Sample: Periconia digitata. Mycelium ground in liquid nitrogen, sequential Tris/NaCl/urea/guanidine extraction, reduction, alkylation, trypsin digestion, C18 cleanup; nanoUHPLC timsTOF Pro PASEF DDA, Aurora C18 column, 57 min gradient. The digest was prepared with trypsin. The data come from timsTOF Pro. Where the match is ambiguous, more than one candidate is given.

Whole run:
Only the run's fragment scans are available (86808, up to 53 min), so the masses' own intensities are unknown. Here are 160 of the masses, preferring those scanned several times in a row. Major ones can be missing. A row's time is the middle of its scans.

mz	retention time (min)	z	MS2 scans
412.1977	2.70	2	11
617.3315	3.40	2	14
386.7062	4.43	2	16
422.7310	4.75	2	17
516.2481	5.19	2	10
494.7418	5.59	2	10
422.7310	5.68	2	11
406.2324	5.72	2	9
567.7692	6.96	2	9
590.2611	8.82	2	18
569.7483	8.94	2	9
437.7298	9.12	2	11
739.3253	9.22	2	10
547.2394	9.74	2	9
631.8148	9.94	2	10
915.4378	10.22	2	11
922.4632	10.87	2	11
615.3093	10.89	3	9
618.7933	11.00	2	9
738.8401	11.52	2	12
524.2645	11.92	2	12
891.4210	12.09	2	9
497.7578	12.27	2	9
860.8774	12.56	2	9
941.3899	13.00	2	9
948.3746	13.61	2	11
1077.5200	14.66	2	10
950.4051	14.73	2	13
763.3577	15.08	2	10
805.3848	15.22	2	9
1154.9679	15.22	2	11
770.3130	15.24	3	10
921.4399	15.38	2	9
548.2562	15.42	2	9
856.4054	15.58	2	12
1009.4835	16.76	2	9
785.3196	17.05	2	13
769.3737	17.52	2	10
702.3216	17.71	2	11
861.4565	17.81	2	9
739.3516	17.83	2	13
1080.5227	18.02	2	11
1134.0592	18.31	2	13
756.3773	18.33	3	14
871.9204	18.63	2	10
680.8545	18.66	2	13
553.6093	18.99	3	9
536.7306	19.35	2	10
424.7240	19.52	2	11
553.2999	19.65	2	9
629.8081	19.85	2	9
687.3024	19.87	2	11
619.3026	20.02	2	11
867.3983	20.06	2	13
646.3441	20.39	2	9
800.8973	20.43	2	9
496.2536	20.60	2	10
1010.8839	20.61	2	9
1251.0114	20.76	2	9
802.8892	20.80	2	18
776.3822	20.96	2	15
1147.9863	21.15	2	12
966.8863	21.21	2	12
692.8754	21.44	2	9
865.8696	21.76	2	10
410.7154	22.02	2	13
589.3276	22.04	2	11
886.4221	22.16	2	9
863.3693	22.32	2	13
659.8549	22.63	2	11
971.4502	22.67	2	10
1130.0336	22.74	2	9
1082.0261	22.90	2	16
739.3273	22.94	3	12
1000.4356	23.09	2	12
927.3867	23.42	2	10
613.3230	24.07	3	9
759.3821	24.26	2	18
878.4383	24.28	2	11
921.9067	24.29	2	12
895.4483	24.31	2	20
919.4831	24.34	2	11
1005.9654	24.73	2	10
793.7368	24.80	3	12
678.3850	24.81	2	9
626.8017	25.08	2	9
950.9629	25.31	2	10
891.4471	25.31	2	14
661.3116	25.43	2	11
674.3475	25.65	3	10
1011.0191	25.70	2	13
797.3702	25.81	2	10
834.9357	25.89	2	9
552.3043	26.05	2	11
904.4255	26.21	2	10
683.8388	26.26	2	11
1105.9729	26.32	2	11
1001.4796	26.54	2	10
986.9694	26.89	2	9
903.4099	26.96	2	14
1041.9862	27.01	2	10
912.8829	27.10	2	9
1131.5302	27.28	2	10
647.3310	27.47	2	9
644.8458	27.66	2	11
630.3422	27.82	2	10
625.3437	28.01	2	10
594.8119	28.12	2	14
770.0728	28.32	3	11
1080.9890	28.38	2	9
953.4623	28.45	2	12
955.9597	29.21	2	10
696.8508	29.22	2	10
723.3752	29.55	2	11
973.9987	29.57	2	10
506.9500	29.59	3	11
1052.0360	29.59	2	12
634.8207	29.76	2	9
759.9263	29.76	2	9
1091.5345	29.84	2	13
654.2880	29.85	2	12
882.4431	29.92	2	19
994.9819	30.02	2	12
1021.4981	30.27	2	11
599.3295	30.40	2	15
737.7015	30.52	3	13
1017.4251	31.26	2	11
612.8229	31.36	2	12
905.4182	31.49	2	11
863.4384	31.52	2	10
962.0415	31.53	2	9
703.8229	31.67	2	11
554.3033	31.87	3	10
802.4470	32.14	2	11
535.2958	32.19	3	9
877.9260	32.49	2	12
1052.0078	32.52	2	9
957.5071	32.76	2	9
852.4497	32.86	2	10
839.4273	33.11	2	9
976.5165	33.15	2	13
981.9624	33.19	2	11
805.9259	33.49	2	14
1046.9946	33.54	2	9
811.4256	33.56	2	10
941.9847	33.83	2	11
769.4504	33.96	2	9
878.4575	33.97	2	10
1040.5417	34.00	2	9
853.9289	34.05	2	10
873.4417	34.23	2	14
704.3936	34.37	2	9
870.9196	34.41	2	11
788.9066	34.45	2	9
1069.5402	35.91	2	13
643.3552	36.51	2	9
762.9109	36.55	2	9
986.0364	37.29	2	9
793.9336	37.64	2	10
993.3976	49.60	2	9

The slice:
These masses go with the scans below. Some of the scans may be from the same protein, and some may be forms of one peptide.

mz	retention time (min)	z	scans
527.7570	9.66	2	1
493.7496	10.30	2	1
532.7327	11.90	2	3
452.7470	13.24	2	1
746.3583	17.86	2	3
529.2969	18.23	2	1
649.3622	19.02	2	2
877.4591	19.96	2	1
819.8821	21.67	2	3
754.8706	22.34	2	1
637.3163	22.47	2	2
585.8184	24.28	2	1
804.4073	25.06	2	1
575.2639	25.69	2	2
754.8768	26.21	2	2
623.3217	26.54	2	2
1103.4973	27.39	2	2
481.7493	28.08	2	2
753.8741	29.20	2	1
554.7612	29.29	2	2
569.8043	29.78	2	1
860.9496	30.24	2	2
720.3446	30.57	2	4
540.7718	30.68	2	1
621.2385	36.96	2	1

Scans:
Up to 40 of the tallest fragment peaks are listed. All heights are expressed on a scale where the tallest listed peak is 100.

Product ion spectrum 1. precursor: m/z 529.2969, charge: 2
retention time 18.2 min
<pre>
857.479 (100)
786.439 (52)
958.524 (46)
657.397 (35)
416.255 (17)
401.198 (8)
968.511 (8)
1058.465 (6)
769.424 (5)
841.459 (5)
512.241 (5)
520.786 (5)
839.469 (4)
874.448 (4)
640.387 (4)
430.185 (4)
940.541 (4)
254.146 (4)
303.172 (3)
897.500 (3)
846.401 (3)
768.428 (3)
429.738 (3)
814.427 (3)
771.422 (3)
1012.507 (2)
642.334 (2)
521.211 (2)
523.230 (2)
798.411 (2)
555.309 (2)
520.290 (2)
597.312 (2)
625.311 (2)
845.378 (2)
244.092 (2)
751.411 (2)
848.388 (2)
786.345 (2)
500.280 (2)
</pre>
Interpreted peaks:
ion	m/z
y7	857.479
y6	786.439
y8	958.524
y5	657.397
y3	416.255
b4	401.198
y6-NH3	769.424
b5-NH3	512.241
precursor-NH3(2+)	520.786
y7-H2O	839.469
internal TAEQ	430.185
b3-H2O	254.146
y2	303.172
y6-H2O	768.428
b6	642.334
precursor-H2O(2+)	520.290
b6-NH3	625.311
Sequence: VTAEQIIQR
Match confidence: secure
Protein: Uncharacterized protein (PDIGIT_LOCUS2559, A0A9W4U5B1)

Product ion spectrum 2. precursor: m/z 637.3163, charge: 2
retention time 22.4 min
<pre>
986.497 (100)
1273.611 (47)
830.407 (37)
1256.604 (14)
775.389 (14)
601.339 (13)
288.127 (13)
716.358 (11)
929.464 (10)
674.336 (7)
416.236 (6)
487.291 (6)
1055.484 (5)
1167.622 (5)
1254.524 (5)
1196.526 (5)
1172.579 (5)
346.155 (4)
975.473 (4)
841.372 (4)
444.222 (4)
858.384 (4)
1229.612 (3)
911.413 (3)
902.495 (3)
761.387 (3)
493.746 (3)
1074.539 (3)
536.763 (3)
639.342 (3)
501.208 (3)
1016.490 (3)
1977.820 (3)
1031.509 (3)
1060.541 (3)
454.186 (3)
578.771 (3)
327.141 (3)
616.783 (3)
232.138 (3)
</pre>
Interpreted peaks:
ion	m/z
y10	986.497
y8	830.407
y6	601.339
b2	288.127
y7	716.358
y9	929.464
y5	487.291
y11	1172.579
b4	444.222
b8	858.384
b9-H2O	911.413
y10(2+)	493.746
b3-H2O	327.141
y2	232.138
Sequence: TWGVNDNAALGR
Match confidence: secure
Protein: RCC1-like domain-containing protein (PDIGIT_LOCUS13527, A0A9W4UQA8)

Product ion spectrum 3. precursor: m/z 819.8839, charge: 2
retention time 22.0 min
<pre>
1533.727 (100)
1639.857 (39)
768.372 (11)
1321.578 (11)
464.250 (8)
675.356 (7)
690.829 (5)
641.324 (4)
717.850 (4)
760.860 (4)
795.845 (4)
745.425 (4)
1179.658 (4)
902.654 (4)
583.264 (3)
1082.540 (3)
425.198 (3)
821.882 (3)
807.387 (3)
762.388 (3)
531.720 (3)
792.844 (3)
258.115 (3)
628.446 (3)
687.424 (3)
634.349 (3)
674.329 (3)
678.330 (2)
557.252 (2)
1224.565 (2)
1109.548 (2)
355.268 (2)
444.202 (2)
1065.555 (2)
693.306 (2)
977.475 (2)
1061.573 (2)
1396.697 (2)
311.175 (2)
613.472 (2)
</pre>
Interpreted peaks: no ion series assigned
Sequence: unknown

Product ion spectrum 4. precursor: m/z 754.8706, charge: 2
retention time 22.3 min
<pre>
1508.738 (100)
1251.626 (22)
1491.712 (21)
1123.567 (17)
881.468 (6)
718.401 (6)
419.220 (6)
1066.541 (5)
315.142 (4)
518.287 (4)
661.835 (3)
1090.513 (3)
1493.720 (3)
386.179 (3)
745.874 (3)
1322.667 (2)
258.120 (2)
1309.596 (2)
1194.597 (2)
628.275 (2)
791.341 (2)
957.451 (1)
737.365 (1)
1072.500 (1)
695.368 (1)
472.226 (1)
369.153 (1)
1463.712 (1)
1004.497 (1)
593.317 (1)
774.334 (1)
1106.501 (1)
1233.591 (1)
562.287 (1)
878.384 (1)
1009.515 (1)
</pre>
Interpreted peaks:
ion	m/z
precursor	1508.738
y13	1251.626
y11	1123.567
y8	881.468
y7	718.401
y4	419.220
y10	1066.541
b3	315.142
y5	518.287
y14(2+)	661.835
b11	1090.513
b4	386.179
precursor-H2O(2+)	745.874
y14	1322.667
b2	258.120
y12	1194.597
b7	628.275
b8	791.341
b11-H2O	1072.500
y13-H2O	1233.591
y11(2+)	562.287
b9	878.384
y9	1009.515
Sequence: WAGAGGQYSIVASNK
Match confidence: secure
Protein: RCC1-like domain-containing protein (PDIGIT_LOCUS13527, A0A9W4UQA8)

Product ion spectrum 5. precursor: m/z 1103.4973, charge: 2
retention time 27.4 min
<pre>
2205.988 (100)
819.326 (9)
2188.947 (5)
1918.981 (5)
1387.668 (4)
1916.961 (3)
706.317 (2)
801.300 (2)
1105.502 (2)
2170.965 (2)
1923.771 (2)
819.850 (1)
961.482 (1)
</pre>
Interpreted peaks:
ion	m/z
precursor	2205.988
b8	819.326
y13	1387.668
y6	706.317
Sequence: C(cam)DGSQTGIPASQLNAIDDSEK
Match confidence: uncertain
Protein: RCC1-like domain-containing protein (PDIGIT_LOCUS13527, A0A9W4UQA8), if the peptide is right

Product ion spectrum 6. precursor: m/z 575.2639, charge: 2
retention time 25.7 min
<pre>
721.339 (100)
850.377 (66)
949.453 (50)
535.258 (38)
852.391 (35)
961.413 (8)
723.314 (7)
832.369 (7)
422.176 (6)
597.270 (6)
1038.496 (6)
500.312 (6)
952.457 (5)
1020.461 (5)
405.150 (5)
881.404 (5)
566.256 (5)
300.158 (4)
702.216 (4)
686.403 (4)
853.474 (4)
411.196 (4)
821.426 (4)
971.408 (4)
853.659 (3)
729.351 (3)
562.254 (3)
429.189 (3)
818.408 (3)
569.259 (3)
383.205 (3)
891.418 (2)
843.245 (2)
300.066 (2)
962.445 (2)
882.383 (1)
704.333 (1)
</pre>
Interpreted peaks:
ion	m/z
y5	721.339
y6	850.377
y7	949.453
y4	535.258
y6-H2O	832.369
y3	422.176
b5-H2O	597.270
y3-NH3	405.150
precursor-H2O(2+)	566.256
b3	300.158
b4	429.189
Sequence: EAVEWLC(cam)SR
Match confidence: secure
Protein: Uncharacterized protein (PDIGIT_LOCUS9620, A0A9W4XWS8)

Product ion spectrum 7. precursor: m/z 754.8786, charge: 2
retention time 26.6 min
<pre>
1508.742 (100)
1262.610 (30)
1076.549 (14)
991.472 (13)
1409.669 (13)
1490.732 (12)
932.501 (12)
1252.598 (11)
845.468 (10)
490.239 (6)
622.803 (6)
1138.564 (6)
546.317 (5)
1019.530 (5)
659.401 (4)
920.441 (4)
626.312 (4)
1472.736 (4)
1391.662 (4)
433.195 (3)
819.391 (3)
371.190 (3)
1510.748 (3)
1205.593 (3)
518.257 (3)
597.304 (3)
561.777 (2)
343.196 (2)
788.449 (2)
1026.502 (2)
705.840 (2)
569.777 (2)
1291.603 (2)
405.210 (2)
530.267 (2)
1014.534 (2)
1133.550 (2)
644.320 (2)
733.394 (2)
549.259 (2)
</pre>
Interpreted peaks:
ion	m/z
precursor	1508.742
y14	1262.610
y12	1076.549
y15	1409.669
y10	932.501
y9	845.468
y14-H2O(2+)	622.803
y6	546.317
y11	1019.530
y7	659.401
y15-H2O	1391.662
y13	1205.593
internal LGAT	343.196
y8	788.449
y12-NH3(2+)	530.267
b12	1133.550
Sequence: VFGEGSSGELGLGATK
Match confidence: secure
Protein: RCC1-like domain-containing protein (PDIGIT_LOCUS13527, A0A9W4UQA8)

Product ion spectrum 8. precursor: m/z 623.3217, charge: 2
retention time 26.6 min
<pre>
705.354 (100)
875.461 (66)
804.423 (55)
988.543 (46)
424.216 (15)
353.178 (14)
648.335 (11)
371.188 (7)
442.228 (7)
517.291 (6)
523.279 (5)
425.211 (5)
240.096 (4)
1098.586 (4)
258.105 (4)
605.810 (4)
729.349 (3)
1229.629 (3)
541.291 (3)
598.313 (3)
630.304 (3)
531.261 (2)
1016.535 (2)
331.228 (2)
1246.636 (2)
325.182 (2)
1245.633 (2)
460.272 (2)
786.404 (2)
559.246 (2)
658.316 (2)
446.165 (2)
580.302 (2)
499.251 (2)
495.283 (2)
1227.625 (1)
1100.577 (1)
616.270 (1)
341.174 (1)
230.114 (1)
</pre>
Interpreted peaks:
ion	m/z
y7	705.354
y9	875.461
y8	804.423
y10	988.543
b4-H2O	424.216
y7(2+)	353.178
y6	648.335
b3	371.188
b4	442.228
y5	517.291
b5-H2O	523.279
b2-H2O	240.096
y11-H2O	1098.586
b2	258.105
b7	729.349
b5	541.291
b6	598.313
y3	331.228
precursor 13C	1246.636
precursor	1245.633
y4	460.272
y8-H2O	786.404
b6-H2O	580.302
a2	230.114
Sequence: EQLAVGMGEALK
Match confidence: secure
Protein: Uncharacterized protein (PDIGIT_LOCUS2559, A0A9W4U5B1)

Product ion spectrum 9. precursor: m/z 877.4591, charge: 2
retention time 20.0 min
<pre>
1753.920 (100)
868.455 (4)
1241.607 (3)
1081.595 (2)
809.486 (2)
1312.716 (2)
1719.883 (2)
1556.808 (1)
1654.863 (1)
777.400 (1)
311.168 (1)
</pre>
Interpreted peaks:
ion	m/z
precursor	1753.920
precursor-H2O(2+)	868.455
y11	1241.607
y10	1081.595
y7	809.486
y15	1654.863
y14(2+)	777.400
b3-H2O	311.168
Sequence: VTQLAC(cam)GTNHVVVLDK
Match confidence: probable
Protein: RCC1-like domain-containing protein (PDIGIT_LOCUS13527, A0A9W4UQA8)

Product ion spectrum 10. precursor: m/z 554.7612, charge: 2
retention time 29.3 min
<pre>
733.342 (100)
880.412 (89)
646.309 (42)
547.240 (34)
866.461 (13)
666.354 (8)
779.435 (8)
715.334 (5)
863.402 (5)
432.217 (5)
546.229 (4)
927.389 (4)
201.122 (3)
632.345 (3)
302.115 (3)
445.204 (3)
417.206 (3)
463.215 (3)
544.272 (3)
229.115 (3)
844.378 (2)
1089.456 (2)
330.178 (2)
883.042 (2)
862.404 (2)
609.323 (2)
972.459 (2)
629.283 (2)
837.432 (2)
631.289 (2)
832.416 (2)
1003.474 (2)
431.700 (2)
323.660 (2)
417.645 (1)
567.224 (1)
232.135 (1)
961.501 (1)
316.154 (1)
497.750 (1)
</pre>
Interpreted peaks:
ion	m/z
y7	733.342
y8	880.412
y6	646.309
y5	547.240
y7-H2O	715.334
y4	432.217
a2	201.122
b4-H2O	445.204
b4	463.215
b5-H2O	544.272
b2	229.115
y8-H2O	862.404
y6-NH3	629.283
y8-H2O(2+)	431.700
y6(2+)	323.660
y2	232.135
Sequence: DLFSVDAEGR
Match confidence: secure
Protein: Uncharacterized protein (PDIGIT_LOCUS2559, A0A9W4U5B1)

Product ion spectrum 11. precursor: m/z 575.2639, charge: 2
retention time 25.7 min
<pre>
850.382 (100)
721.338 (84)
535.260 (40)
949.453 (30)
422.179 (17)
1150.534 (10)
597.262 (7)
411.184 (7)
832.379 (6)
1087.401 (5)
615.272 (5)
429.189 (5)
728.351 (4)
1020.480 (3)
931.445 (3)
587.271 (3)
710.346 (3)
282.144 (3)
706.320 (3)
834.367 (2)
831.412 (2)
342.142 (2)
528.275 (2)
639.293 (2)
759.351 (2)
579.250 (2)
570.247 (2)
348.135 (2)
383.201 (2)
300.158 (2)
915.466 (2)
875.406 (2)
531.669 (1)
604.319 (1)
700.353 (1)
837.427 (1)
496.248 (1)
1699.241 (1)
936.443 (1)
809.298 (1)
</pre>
Same precursor as scan 6 and at about the same time. Shared peaks include scan 6's b3, b4, y3, y4, y5, y6 and y7.
Interpreted peaks:
ion	m/z
y6	850.382
y5	721.338
y4	535.260
y7	949.453
y3	422.179
b5-H2O	597.262
b4-H2O	411.184
y6-H2O	832.379
b5	615.272
b4	429.189
b6	728.351
y8	1020.480
y7-H2O	931.445
b6-H2O	710.346
b3-H2O	282.144
internal VEWL	528.275
b3	300.158
Sequence: EAVEWLC(cam)SR
Match confidence: secure
Protein: Uncharacterized protein (PDIGIT_LOCUS9620, A0A9W4XWS8)

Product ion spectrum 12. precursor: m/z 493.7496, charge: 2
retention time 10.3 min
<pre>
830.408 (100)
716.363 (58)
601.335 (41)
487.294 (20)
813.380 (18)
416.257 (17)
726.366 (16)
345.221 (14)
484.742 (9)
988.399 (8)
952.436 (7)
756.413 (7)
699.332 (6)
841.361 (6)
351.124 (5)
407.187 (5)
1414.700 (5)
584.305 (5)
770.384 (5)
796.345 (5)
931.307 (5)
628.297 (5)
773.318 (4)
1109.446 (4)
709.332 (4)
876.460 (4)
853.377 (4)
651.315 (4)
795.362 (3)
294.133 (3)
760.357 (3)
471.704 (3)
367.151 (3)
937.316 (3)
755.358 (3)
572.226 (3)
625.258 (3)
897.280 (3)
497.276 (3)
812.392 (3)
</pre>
Relative to scan 2, the neutral mass is about 287.13 Da lighter. Recurring here: scan 2's y5, y6, y7 and y8.
Interpreted peaks:
ion	m/z
y8	830.408
y7	716.363
y6	601.335
y5	487.294
y8-NH3	813.380
y4	416.257
y3	345.221
precursor-H2O(2+)	484.742
y7-NH3	699.332
y8-NH3(2+)	407.187
y6-NH3	584.305
b9-NH3	795.362
b8	755.358
b7-NH3	625.258
Sequence: GVNDNAALGR
Match confidence: secure
Protein: RCC1-like domain-containing protein (PDIGIT_LOCUS13527, A0A9W4UQA8)

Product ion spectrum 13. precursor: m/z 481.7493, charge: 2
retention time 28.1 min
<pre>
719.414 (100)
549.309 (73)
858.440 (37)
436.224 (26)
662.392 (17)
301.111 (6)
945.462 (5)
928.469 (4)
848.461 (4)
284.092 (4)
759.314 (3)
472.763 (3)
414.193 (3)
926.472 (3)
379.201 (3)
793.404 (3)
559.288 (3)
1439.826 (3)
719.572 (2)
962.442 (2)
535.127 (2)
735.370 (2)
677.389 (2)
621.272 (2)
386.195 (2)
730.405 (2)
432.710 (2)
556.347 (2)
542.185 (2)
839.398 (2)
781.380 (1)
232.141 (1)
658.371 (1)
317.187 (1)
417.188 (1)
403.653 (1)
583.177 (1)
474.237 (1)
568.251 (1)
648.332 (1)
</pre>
Interpreted peaks:
ion	m/z
y7	719.414
y5	549.309
y4	436.224
y6	662.392
b3	301.111
y8	848.461
b4	414.193
y3	379.201
y2	232.141
Sequence: NEGILGFGR
Match confidence: secure
Protein: RCC1-like domain-containing protein (PDIGIT_LOCUS13527, A0A9W4UQA8)

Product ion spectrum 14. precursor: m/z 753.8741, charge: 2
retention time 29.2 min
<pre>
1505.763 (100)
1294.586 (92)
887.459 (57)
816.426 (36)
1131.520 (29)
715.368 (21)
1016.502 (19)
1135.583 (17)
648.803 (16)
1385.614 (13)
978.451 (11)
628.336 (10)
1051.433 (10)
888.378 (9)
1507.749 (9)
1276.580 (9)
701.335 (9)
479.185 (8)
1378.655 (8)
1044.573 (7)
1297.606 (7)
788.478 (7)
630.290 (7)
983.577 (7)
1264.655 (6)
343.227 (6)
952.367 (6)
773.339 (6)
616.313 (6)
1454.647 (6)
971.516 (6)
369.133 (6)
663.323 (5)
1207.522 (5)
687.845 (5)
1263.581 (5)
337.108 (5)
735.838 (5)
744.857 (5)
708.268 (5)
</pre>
Interpreted peaks:
ion	m/z
y11	1294.586
y8	887.459
y7	816.426
y10	1131.520
y6	715.368
y9	1016.502
b9	978.451
y11-H2O	1276.580
y3	343.227
b11	1263.581
precursor-H2O(2+)	744.857
Sequence: LVYDEATGEWVPK
Match confidence: secure
Protein: Ribosome biogenesis regulatory protein (PDIGIT_LOCUS14829, A0A9W4XRJ8)

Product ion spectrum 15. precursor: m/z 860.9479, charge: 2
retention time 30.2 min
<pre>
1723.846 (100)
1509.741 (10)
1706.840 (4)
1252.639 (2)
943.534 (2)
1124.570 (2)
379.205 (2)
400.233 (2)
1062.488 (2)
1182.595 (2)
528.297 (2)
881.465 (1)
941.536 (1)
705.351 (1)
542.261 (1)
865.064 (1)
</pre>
Interpreted peaks:
ion	m/z
y8	881.465
Sequence: LVWAGAGGQYSIVASNK
Match confidence: uncertain
Protein: RCC1-like domain-containing protein (PDIGIT_LOCUS13527, A0A9W4UQA8), if the peptide is right

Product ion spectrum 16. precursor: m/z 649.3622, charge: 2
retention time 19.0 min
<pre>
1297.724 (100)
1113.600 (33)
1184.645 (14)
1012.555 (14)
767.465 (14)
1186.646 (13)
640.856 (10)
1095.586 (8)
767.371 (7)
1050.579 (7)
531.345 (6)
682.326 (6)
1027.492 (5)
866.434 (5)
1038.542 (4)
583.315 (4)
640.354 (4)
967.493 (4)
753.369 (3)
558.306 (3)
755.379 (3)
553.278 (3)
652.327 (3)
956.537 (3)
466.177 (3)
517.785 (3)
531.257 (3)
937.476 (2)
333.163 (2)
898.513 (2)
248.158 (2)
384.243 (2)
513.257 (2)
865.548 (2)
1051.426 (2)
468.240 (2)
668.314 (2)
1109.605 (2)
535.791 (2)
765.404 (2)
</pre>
Interpreted peaks:
ion	m/z
precursor	1297.724
y11	1113.600
y12	1184.645
y10	1012.555
y7	767.465
precursor-NH3(2+)	640.856
y11-H2O	1095.586
b8	767.371
b11	1050.579
y5	531.345
b9	866.434
precursor-H2O(2+)	640.354
b6	531.257
b10	937.476
y8	898.513
y2	248.158
y7(2+)	384.243
b6-H2O	513.257
b7	668.314
Sequence: IATGGMHVVALTK
Match confidence: secure
Protein: RCC1-like domain-containing protein (PDIGIT_LOCUS13527, A0A9W4UQA8)

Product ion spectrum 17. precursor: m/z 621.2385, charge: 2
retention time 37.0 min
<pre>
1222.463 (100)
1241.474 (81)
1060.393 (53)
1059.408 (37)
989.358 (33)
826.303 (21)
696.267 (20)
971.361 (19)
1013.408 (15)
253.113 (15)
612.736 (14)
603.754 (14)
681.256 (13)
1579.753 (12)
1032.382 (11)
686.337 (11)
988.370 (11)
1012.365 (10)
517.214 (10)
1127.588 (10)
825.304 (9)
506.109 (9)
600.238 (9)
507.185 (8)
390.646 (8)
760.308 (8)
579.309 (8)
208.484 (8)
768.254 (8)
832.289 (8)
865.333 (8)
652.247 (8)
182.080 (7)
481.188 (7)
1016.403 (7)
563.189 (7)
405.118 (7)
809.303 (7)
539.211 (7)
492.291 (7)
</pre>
Interpreted peaks: no ion series assigned
Sequence: unassigned

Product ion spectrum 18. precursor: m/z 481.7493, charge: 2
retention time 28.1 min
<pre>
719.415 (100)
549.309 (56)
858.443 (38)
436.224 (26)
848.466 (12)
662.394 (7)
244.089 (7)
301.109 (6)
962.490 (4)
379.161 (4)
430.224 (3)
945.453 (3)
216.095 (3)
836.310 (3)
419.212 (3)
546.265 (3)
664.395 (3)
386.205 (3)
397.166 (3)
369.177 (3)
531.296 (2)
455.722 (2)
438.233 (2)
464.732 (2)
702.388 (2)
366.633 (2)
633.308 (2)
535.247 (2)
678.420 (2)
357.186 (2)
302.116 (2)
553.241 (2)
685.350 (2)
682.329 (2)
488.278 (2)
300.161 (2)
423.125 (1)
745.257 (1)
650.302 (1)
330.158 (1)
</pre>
Same precursor as scan 13 and at about the same time. Recurring here: that scan's b3, y4, y5, y6, y7 and y8.
Interpreted peaks:
ion	m/z
y7	719.415
y5	549.309
y4	436.224
y8	848.466
y6	662.394
b2	244.089
b3	301.109
precursor	962.490
a2	216.095
y4-NH3	419.212
b4-NH3	397.166
y7-NH3	702.388
Sequence: NEGILGFGR
Match confidence: secure
Protein: RCC1-like domain-containing protein (PDIGIT_LOCUS13527, A0A9W4UQA8)

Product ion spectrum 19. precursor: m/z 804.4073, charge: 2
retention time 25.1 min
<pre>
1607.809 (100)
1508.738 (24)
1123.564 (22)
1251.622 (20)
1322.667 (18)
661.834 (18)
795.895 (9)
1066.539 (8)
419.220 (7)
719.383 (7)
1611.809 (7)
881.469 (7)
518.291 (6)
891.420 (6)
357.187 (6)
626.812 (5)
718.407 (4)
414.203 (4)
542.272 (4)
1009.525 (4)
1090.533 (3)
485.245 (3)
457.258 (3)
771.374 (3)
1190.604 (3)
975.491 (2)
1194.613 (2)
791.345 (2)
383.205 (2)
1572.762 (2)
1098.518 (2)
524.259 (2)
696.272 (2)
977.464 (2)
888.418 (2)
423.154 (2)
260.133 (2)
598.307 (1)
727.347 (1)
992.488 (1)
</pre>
Relative to scan 4, this peptide measures about 99.07 Da heavier. Recurring here: that scan's y8, y9, y10, y11, y12, y13, y14 and y14(2+). Moved by the same mass: scan 4's b2 to 357.187 (b3 here), b4 to 485.245 (b5 here), b7 to 727.347 (b8 here), b9 to 977.464 (b10 here).
Interpreted peaks:
ion	m/z
precursor	1607.809
y15	1508.738
y11	1123.564
y13	1251.622
y14	1322.667
y14(2+)	661.834
precursor-NH3(2+)	795.895
y10	1066.539
y4	419.220
y8	881.469
y5	518.291
b3	357.187
y7	718.407
b4	414.203
b6	542.272
y9	1009.525
b11	1090.533
b5	485.245
y12	1194.613
b6-H2O	524.259
b10	977.464
b8	727.347
y9-NH3	992.488
Sequence: VWAGAGGQYSIVASNK
Match confidence: secure
Protein: RCC1-like domain-containing protein (PDIGIT_LOCUS13527, A0A9W4UQA8)

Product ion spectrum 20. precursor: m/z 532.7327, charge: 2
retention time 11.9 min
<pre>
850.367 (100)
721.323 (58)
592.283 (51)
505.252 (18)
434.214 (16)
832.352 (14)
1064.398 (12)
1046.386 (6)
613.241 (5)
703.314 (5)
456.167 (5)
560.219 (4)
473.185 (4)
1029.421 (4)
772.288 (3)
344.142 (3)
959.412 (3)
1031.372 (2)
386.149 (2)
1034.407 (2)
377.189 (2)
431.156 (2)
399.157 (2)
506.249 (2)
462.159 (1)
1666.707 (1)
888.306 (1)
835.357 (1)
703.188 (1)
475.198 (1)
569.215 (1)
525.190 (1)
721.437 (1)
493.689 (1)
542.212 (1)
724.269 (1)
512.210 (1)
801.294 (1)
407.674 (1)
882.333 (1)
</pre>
Interpreted peaks:
ion	m/z
y8	850.367
y7	721.323
y6	592.283
y5	505.252
y4	434.214
y8-H2O	832.352
b6-H2O	613.241
y7-H2O	703.314
b5	560.219
b4	473.185
b3	344.142
y3	377.189
b5-H2O	542.212
b8-H2O	801.294
Sequence: DVEESAGMAR
Match confidence: secure
Protein: SAP domain-containing protein (PDIGIT_LOCUS11761, A0A9W4XUY4)

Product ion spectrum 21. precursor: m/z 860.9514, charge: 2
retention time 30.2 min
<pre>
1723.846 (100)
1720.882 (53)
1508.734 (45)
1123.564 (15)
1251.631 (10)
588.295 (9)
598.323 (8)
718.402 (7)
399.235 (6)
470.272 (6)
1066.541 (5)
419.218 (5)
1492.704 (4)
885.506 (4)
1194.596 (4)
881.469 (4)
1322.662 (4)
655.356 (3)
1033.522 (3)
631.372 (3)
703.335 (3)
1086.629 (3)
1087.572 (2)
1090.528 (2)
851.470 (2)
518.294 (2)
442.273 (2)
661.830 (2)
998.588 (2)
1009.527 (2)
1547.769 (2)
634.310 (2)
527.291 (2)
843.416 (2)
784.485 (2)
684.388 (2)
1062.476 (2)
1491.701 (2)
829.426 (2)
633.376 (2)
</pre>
Against scan 19, this peptide measures about 113.09 Da heavier. The peaks in common include scan 19's y9, y10, y11, y12, y13, y14, y14(2+) and y15. Shifted by that mass: scan 19's b3 to 470.272 (b4 here), b4 to 527.291 (b5 here), b5 to 598.323 (b6 here), b6 to 655.356 (b7 here), b10 to 1090.528 (b11 here).
Interpreted peaks:
ion	m/z
precursor	1720.882
y15	1508.734
y11	1123.564
y13	1251.631
b6	598.323
y7	718.402
b3	399.235
b4	470.272
y10	1066.541
y4	419.218
y12	1194.596
y8	881.469
y14	1322.662
b7	655.356
y6	631.372
b11	1090.528
y5	518.294
y14(2+)	661.830
y9	1009.527
b5	527.291
y15-NH3	1491.701
Sequence: LVWAGAGGQYSIVASNK
Match confidence: secure
Protein: RCC1-like domain-containing protein (PDIGIT_LOCUS13527, A0A9W4UQA8)

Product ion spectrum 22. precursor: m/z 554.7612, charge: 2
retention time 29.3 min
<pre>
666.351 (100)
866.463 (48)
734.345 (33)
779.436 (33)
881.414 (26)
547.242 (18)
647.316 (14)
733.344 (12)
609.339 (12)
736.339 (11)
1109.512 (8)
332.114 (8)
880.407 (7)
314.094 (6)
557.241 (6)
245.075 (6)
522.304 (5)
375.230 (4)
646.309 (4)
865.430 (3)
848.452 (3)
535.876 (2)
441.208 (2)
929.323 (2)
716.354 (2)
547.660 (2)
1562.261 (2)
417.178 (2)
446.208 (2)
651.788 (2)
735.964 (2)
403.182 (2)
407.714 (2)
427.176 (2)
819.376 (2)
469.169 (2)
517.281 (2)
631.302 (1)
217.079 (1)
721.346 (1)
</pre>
Same precursor as scan 10 and at about the same time. The peaks in common include scan 10's y5, y6, y7 and y8.
Interpreted peaks:
ion	m/z
y5	547.242
y7	733.344
y8	880.407
y6	646.309
Sequence: DLFSVDAEGR
Match confidence: probable
Protein: Uncharacterized protein (PDIGIT_LOCUS2559, A0A9W4U5B1)

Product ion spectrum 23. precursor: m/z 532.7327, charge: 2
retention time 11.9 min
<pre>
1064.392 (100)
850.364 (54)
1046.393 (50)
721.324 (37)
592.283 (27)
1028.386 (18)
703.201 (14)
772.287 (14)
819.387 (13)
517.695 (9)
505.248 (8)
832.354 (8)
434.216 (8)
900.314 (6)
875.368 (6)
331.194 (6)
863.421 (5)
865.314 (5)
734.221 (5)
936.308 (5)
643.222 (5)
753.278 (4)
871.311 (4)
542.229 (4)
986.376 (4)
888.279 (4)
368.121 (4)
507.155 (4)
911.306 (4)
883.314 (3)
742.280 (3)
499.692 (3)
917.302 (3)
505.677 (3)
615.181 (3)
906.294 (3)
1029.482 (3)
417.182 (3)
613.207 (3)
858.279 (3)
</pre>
Same precursor as scan 20 and at about the same time. Shared peaks include scan 20's y4, y5, y6, y7 and y8.
Interpreted peaks:
ion	m/z
y8	850.364
y7	721.324
y6	592.283
y5	505.248
y8-H2O	832.354
y4	434.216
Sequence: DVEESAGMAR
Match confidence: secure
Protein: SAP domain-containing protein (PDIGIT_LOCUS11761, A0A9W4XUY4)

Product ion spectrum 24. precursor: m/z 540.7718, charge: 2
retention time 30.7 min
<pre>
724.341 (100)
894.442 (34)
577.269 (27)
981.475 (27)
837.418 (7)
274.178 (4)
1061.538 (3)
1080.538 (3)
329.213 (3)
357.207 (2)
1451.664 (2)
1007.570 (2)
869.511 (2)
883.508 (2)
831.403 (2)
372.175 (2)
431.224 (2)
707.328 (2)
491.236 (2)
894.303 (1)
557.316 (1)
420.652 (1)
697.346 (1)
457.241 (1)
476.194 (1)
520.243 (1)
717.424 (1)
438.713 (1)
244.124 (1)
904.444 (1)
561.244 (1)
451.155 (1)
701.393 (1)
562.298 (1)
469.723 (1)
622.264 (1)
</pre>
Interpreted peaks:
ion	m/z
y6	724.341
y8	894.442
y5	577.269
y9	981.475
y7	837.418
precursor	1080.538
a4	329.213
b4	357.207
y6-NH3	707.328
y9(2+)	491.236
y4	520.243
y8-H2O(2+)	438.713
b3	244.124
Sequence: VSGIFGMDVR
Match confidence: secure
Protein: Uncharacterized protein (PDIGIT_LOCUS2559, A0A9W4U5B1)

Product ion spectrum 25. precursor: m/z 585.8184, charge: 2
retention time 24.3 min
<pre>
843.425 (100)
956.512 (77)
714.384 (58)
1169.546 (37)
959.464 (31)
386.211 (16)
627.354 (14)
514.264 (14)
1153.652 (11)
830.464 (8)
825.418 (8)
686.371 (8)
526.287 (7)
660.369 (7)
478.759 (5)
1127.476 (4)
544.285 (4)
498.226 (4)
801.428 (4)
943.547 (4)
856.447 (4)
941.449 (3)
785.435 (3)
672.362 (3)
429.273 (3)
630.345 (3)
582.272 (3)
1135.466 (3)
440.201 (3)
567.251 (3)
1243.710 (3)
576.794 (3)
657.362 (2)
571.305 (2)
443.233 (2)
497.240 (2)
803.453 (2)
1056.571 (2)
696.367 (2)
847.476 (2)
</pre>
Interpreted peaks:
ion	m/z
y7	843.425
y8	956.512
y6	714.384
y3	386.211
y5	627.354
y4	514.264
y7-H2O	825.418
b5-H2O	526.287
y8(2+)	478.759
b7	785.435
y4-NH3	497.240
y6-H2O	696.367
Sequence: TLIESLQPNR
Match confidence: secure
Protein: RCC1-like domain-containing protein (PDIGIT_LOCUS13527, A0A9W4UQA8)

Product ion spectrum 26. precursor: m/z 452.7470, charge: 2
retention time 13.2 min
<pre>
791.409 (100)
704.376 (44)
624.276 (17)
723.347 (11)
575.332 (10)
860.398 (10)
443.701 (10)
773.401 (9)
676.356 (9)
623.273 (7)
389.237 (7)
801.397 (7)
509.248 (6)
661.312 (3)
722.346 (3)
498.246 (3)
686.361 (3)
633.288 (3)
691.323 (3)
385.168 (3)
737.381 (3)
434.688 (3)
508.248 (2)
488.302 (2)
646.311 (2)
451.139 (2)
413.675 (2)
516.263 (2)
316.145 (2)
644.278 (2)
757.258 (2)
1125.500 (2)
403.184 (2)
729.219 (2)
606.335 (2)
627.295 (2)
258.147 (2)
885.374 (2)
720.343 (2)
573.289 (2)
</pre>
Interpreted peaks:
ion	m/z
y7	791.409
y6	704.376
y5	575.332
y7-H2O	773.401
y3	389.237
b5-H2O	498.246
y6-H2O	686.361
y4	488.302
b5	516.263
internal ESV	316.145
Sequence: LSESVIEK
Match confidence: secure
Protein: Uncharacterized protein (PDIGIT_LOCUS2559, A0A9W4U5B1)

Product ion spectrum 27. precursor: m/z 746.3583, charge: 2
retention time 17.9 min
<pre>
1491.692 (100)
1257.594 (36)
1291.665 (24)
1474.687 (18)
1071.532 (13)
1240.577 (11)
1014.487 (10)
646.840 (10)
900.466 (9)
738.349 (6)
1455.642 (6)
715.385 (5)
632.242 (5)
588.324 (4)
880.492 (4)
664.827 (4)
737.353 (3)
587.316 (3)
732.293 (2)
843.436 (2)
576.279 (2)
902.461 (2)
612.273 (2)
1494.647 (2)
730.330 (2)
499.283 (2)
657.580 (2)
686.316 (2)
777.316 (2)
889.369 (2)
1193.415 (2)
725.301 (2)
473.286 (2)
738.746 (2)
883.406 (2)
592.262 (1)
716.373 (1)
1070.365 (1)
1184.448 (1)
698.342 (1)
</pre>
Interpreted peaks:
ion	m/z
y11	1257.594
y10	1071.532
y11-NH3	1240.577
y8	900.466
y6	715.385
b6-NH3	632.242
y12(2+)	664.827
precursor-H2O(2+)	737.353
y5	587.316
y7	843.436
b7	777.316
y4	473.286
b5	592.262
Sequence: YAWGNGQQNQLGR
Match confidence: secure
Protein: RCC1-like domain-containing protein (PDIGIT_LOCUS13527, A0A9W4UQA8)

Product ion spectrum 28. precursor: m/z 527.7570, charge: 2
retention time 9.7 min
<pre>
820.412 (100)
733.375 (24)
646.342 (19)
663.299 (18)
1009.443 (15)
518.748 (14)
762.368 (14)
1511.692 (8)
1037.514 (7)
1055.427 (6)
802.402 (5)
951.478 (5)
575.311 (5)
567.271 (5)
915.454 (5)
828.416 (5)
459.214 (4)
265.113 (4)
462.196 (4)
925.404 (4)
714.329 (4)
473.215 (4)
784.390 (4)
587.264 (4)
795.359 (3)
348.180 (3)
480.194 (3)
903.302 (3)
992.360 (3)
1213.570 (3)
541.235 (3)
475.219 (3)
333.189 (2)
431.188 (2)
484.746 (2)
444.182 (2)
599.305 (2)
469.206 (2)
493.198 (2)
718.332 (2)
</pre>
Interpreted peaks:
ion	m/z
y8	820.412
y7	733.375
y6	646.342
precursor-H2O(2+)	518.748
y8-H2O	802.402
y5	575.311
y4-NH3	459.214
b5-H2O	462.196
Sequence: SFSSAVQNSK
Match confidence: probable
Protein: SAP domain-containing protein (PDIGIT_LOCUS11761, A0A9W4XUY4)

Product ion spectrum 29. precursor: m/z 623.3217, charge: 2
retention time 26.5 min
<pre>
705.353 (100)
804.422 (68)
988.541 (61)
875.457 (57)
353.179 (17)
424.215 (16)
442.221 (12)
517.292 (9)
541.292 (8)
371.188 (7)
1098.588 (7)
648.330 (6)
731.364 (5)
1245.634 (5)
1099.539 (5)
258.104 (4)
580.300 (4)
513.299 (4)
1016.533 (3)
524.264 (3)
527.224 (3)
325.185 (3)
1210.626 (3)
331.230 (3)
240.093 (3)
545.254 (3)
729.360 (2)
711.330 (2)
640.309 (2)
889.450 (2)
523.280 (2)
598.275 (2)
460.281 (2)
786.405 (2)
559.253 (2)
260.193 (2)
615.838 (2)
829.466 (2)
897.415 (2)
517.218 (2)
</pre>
The same precursor as scan 8 and at about the same time. Shared peaks include scan 8's y3, y5, y6, y7, y7(2+), y8, y9 and y10.
Interpreted peaks:
ion	m/z
y7	705.353
y8	804.422
y10	988.541
y9	875.457
y7(2+)	353.179
b4-H2O	424.215
b4	442.221
y5	517.292
b5	541.292
b3	371.188
y11-H2O	1098.588
y6	648.330
precursor	1245.634
b11	1099.539
b2	258.104
b6-H2O	580.300
a5	513.299
b5-NH3	524.264
y3	331.230
b2-H2O	240.093
b7	729.360
b5-H2O	523.280
y8-H2O	786.405
y2	260.193
b9-H2O	897.415
Sequence: EQLAVGMGEALK
Match confidence: secure
Protein: Uncharacterized protein (PDIGIT_LOCUS2559, A0A9W4U5B1)

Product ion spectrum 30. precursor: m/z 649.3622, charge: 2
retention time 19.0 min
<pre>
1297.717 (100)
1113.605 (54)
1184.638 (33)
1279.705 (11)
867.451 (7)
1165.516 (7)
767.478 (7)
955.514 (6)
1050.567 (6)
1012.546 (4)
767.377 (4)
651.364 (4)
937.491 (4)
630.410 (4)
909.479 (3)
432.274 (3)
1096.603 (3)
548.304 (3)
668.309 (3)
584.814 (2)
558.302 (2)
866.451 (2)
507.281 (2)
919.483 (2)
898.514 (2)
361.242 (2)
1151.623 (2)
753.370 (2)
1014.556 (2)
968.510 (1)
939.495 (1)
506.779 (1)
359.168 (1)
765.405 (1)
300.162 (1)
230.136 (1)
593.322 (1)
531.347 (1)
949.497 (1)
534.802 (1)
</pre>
The same precursor as scan 16 and at about the same time. Shared peaks include scan 16's b10, b11, y5, y7, y8, y10, y11 and y12.
Interpreted peaks:
ion	m/z
precursor	1297.717
y11	1113.605
y12	1184.638
y7	767.478
y9	955.514
b11	1050.567
y10	1012.546
b8	767.377
b10	937.491
y6	630.410
y4	432.274
y11-NH3	1096.603
y11-H2O(2+)	548.304
b7	668.309
b9	866.451
b10-H2O	919.483
y8	898.514
y3	361.242
b12	1151.623
y10(2+)	506.779
y5	531.347
Sequence: IATGGMHVVALTK
Match confidence: secure
Protein: RCC1-like domain-containing protein (PDIGIT_LOCUS13527, A0A9W4UQA8)

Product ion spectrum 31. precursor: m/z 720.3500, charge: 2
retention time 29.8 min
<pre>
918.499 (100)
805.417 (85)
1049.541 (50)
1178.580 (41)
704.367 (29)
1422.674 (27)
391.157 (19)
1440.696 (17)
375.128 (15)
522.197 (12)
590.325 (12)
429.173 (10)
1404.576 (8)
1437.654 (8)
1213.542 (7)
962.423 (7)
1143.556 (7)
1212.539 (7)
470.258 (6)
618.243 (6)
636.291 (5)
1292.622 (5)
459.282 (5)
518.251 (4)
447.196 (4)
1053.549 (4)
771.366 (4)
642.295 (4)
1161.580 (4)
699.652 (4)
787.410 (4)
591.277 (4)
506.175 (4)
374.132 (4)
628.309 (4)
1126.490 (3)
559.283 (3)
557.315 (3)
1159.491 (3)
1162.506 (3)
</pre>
Interpreted peaks:
ion	m/z
y8	918.499
y7	805.417
y9	1049.541
y10	1178.580
y6	704.367
b3	391.157
internal NEM	375.128
b4	522.197
y5	590.325
y11	1292.622
y7-H2O	787.410
b3-NH3	374.132
Sequence: FNEMLTNMNVVK
Match confidence: secure
Protein: RCC1-like domain-containing protein (PDIGIT_LOCUS13527, A0A9W4UQA8)

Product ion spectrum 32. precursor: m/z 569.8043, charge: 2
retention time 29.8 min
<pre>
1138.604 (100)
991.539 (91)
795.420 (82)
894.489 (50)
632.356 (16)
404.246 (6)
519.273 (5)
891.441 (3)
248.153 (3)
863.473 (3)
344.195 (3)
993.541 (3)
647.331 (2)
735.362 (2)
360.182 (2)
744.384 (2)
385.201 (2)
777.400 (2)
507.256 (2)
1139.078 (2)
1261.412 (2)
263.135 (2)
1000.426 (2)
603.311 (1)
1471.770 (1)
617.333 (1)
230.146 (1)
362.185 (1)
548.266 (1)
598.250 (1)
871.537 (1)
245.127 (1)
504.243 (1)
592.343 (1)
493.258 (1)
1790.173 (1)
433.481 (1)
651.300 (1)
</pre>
Interpreted peaks:
ion	m/z
precursor	1138.604
y9	991.539
y7	795.420
y8	894.489
y6	632.356
y4	404.246
y5	519.273
b3	344.195
b6	735.362
y7-H2O	777.400
b4	507.256
internal VY	263.135
y2-H2O	230.146
b2	245.127
Sequence: FPVYIDGVTK
Match confidence: secure
Protein: RCC1-like domain-containing protein (PDIGIT_LOCUS13527, A0A9W4UQA8)

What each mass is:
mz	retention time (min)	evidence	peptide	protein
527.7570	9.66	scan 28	SFSSAVQNSK	SAP domain-containing protein (A0A9W4XUY4)
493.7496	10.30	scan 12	GVNDNAALGR	RCC1-like domain-containing protein (A0A9W4UQA8)
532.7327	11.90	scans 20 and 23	DVEESAGMAR	SAP domain-containing protein (A0A9W4XUY4)
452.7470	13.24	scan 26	LSESVIEK	Uncharacterized protein (A0A9W4U5B1)
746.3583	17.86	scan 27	YAWGNGQQNQLGR	RCC1-like domain-containing protein (A0A9W4UQA8)
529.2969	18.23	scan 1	VTAEQIIQR	Uncharacterized protein (A0A9W4U5B1)
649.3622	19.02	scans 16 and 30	IATGGMHVVALTK	RCC1-like domain-containing protein (A0A9W4UQA8)
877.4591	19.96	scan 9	VTQLAC(cam)GTNHVVVLDK	RCC1-like domain-containing protein (A0A9W4UQA8)
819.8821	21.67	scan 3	not assigned	-
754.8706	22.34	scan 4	WAGAGGQYSIVASNK	RCC1-like domain-containing protein (A0A9W4UQA8)
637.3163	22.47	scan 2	TWGVNDNAALGR	RCC1-like domain-containing protein (A0A9W4UQA8)
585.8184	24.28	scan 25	TLIESLQPNR	RCC1-like domain-containing protein (A0A9W4UQA8)
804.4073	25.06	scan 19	VWAGAGGQYSIVASNK	RCC1-like domain-containing protein (A0A9W4UQA8)
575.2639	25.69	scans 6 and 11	EAVEWLC(cam)SR	Uncharacterized protein (A0A9W4XWS8)
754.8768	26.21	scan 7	VFGEGSSGELGLGATK	RCC1-like domain-containing protein (A0A9W4UQA8)
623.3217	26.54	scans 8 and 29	EQLAVGMGEALK	Uncharacterized protein (A0A9W4U5B1)
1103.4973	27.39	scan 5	C(cam)DGSQTGIPASQLNAIDDSEK (uncertain)	RCC1-like domain-containing protein (A0A9W4UQA8), if the peptide is right
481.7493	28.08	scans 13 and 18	NEGILGFGR	RCC1-like domain-containing protein (A0A9W4UQA8)
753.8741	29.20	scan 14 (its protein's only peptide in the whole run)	LVYDEATGEWVPK	Ribosome biogenesis regulatory protein (A0A9W4XRJ8) (rests on one peptide)
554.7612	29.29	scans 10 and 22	DLFSVDAEGR	Uncharacterized protein (A0A9W4U5B1)
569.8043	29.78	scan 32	FPVYIDGVTK	RCC1-like domain-containing protein (A0A9W4UQA8)
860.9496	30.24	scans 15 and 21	LVWAGAGGQYSIVASNK	RCC1-like domain-containing protein (A0A9W4UQA8)
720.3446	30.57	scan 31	FNEMLTNMNVVK	RCC1-like domain-containing protein (A0A9W4UQA8)
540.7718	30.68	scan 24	VSGIFGMDVR	Uncharacterized protein (A0A9W4U5B1)
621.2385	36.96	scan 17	not assigned	-

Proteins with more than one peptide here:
- Scans 1, 8, 10, 22, 24, 26 and 29: 5 peptides of Uncharacterized protein (PDIGIT_LOCUS2559, A0A9W4U5B1). These scans cover residues 56-65, 88-96, 158-165, 189-198 and 232-243 of its 303 residues.
- Scans 2, 4, 7, 9, 12, 13, 16, 18, 19, 21, 25, 27, 30, 31 and 32: 13 peptides of RCC1-like domain-containing protein (PDIGIT_LOCUS13527, A0A9W4UQA8). These scans cover residues 188-203, 213-237, 243-254, 332-340, 347-372, 377-389, 395-404 and 598-614 of its 614 residues. Scans 5 and 15 may belong here too.
- Scans 20, 23 and 28: 2 peptides of SAP domain-containing protein (PDIGIT_LOCUS11761, A0A9W4XUY4). These scans cover residues 84-93 and 212-221 of its 240 residues.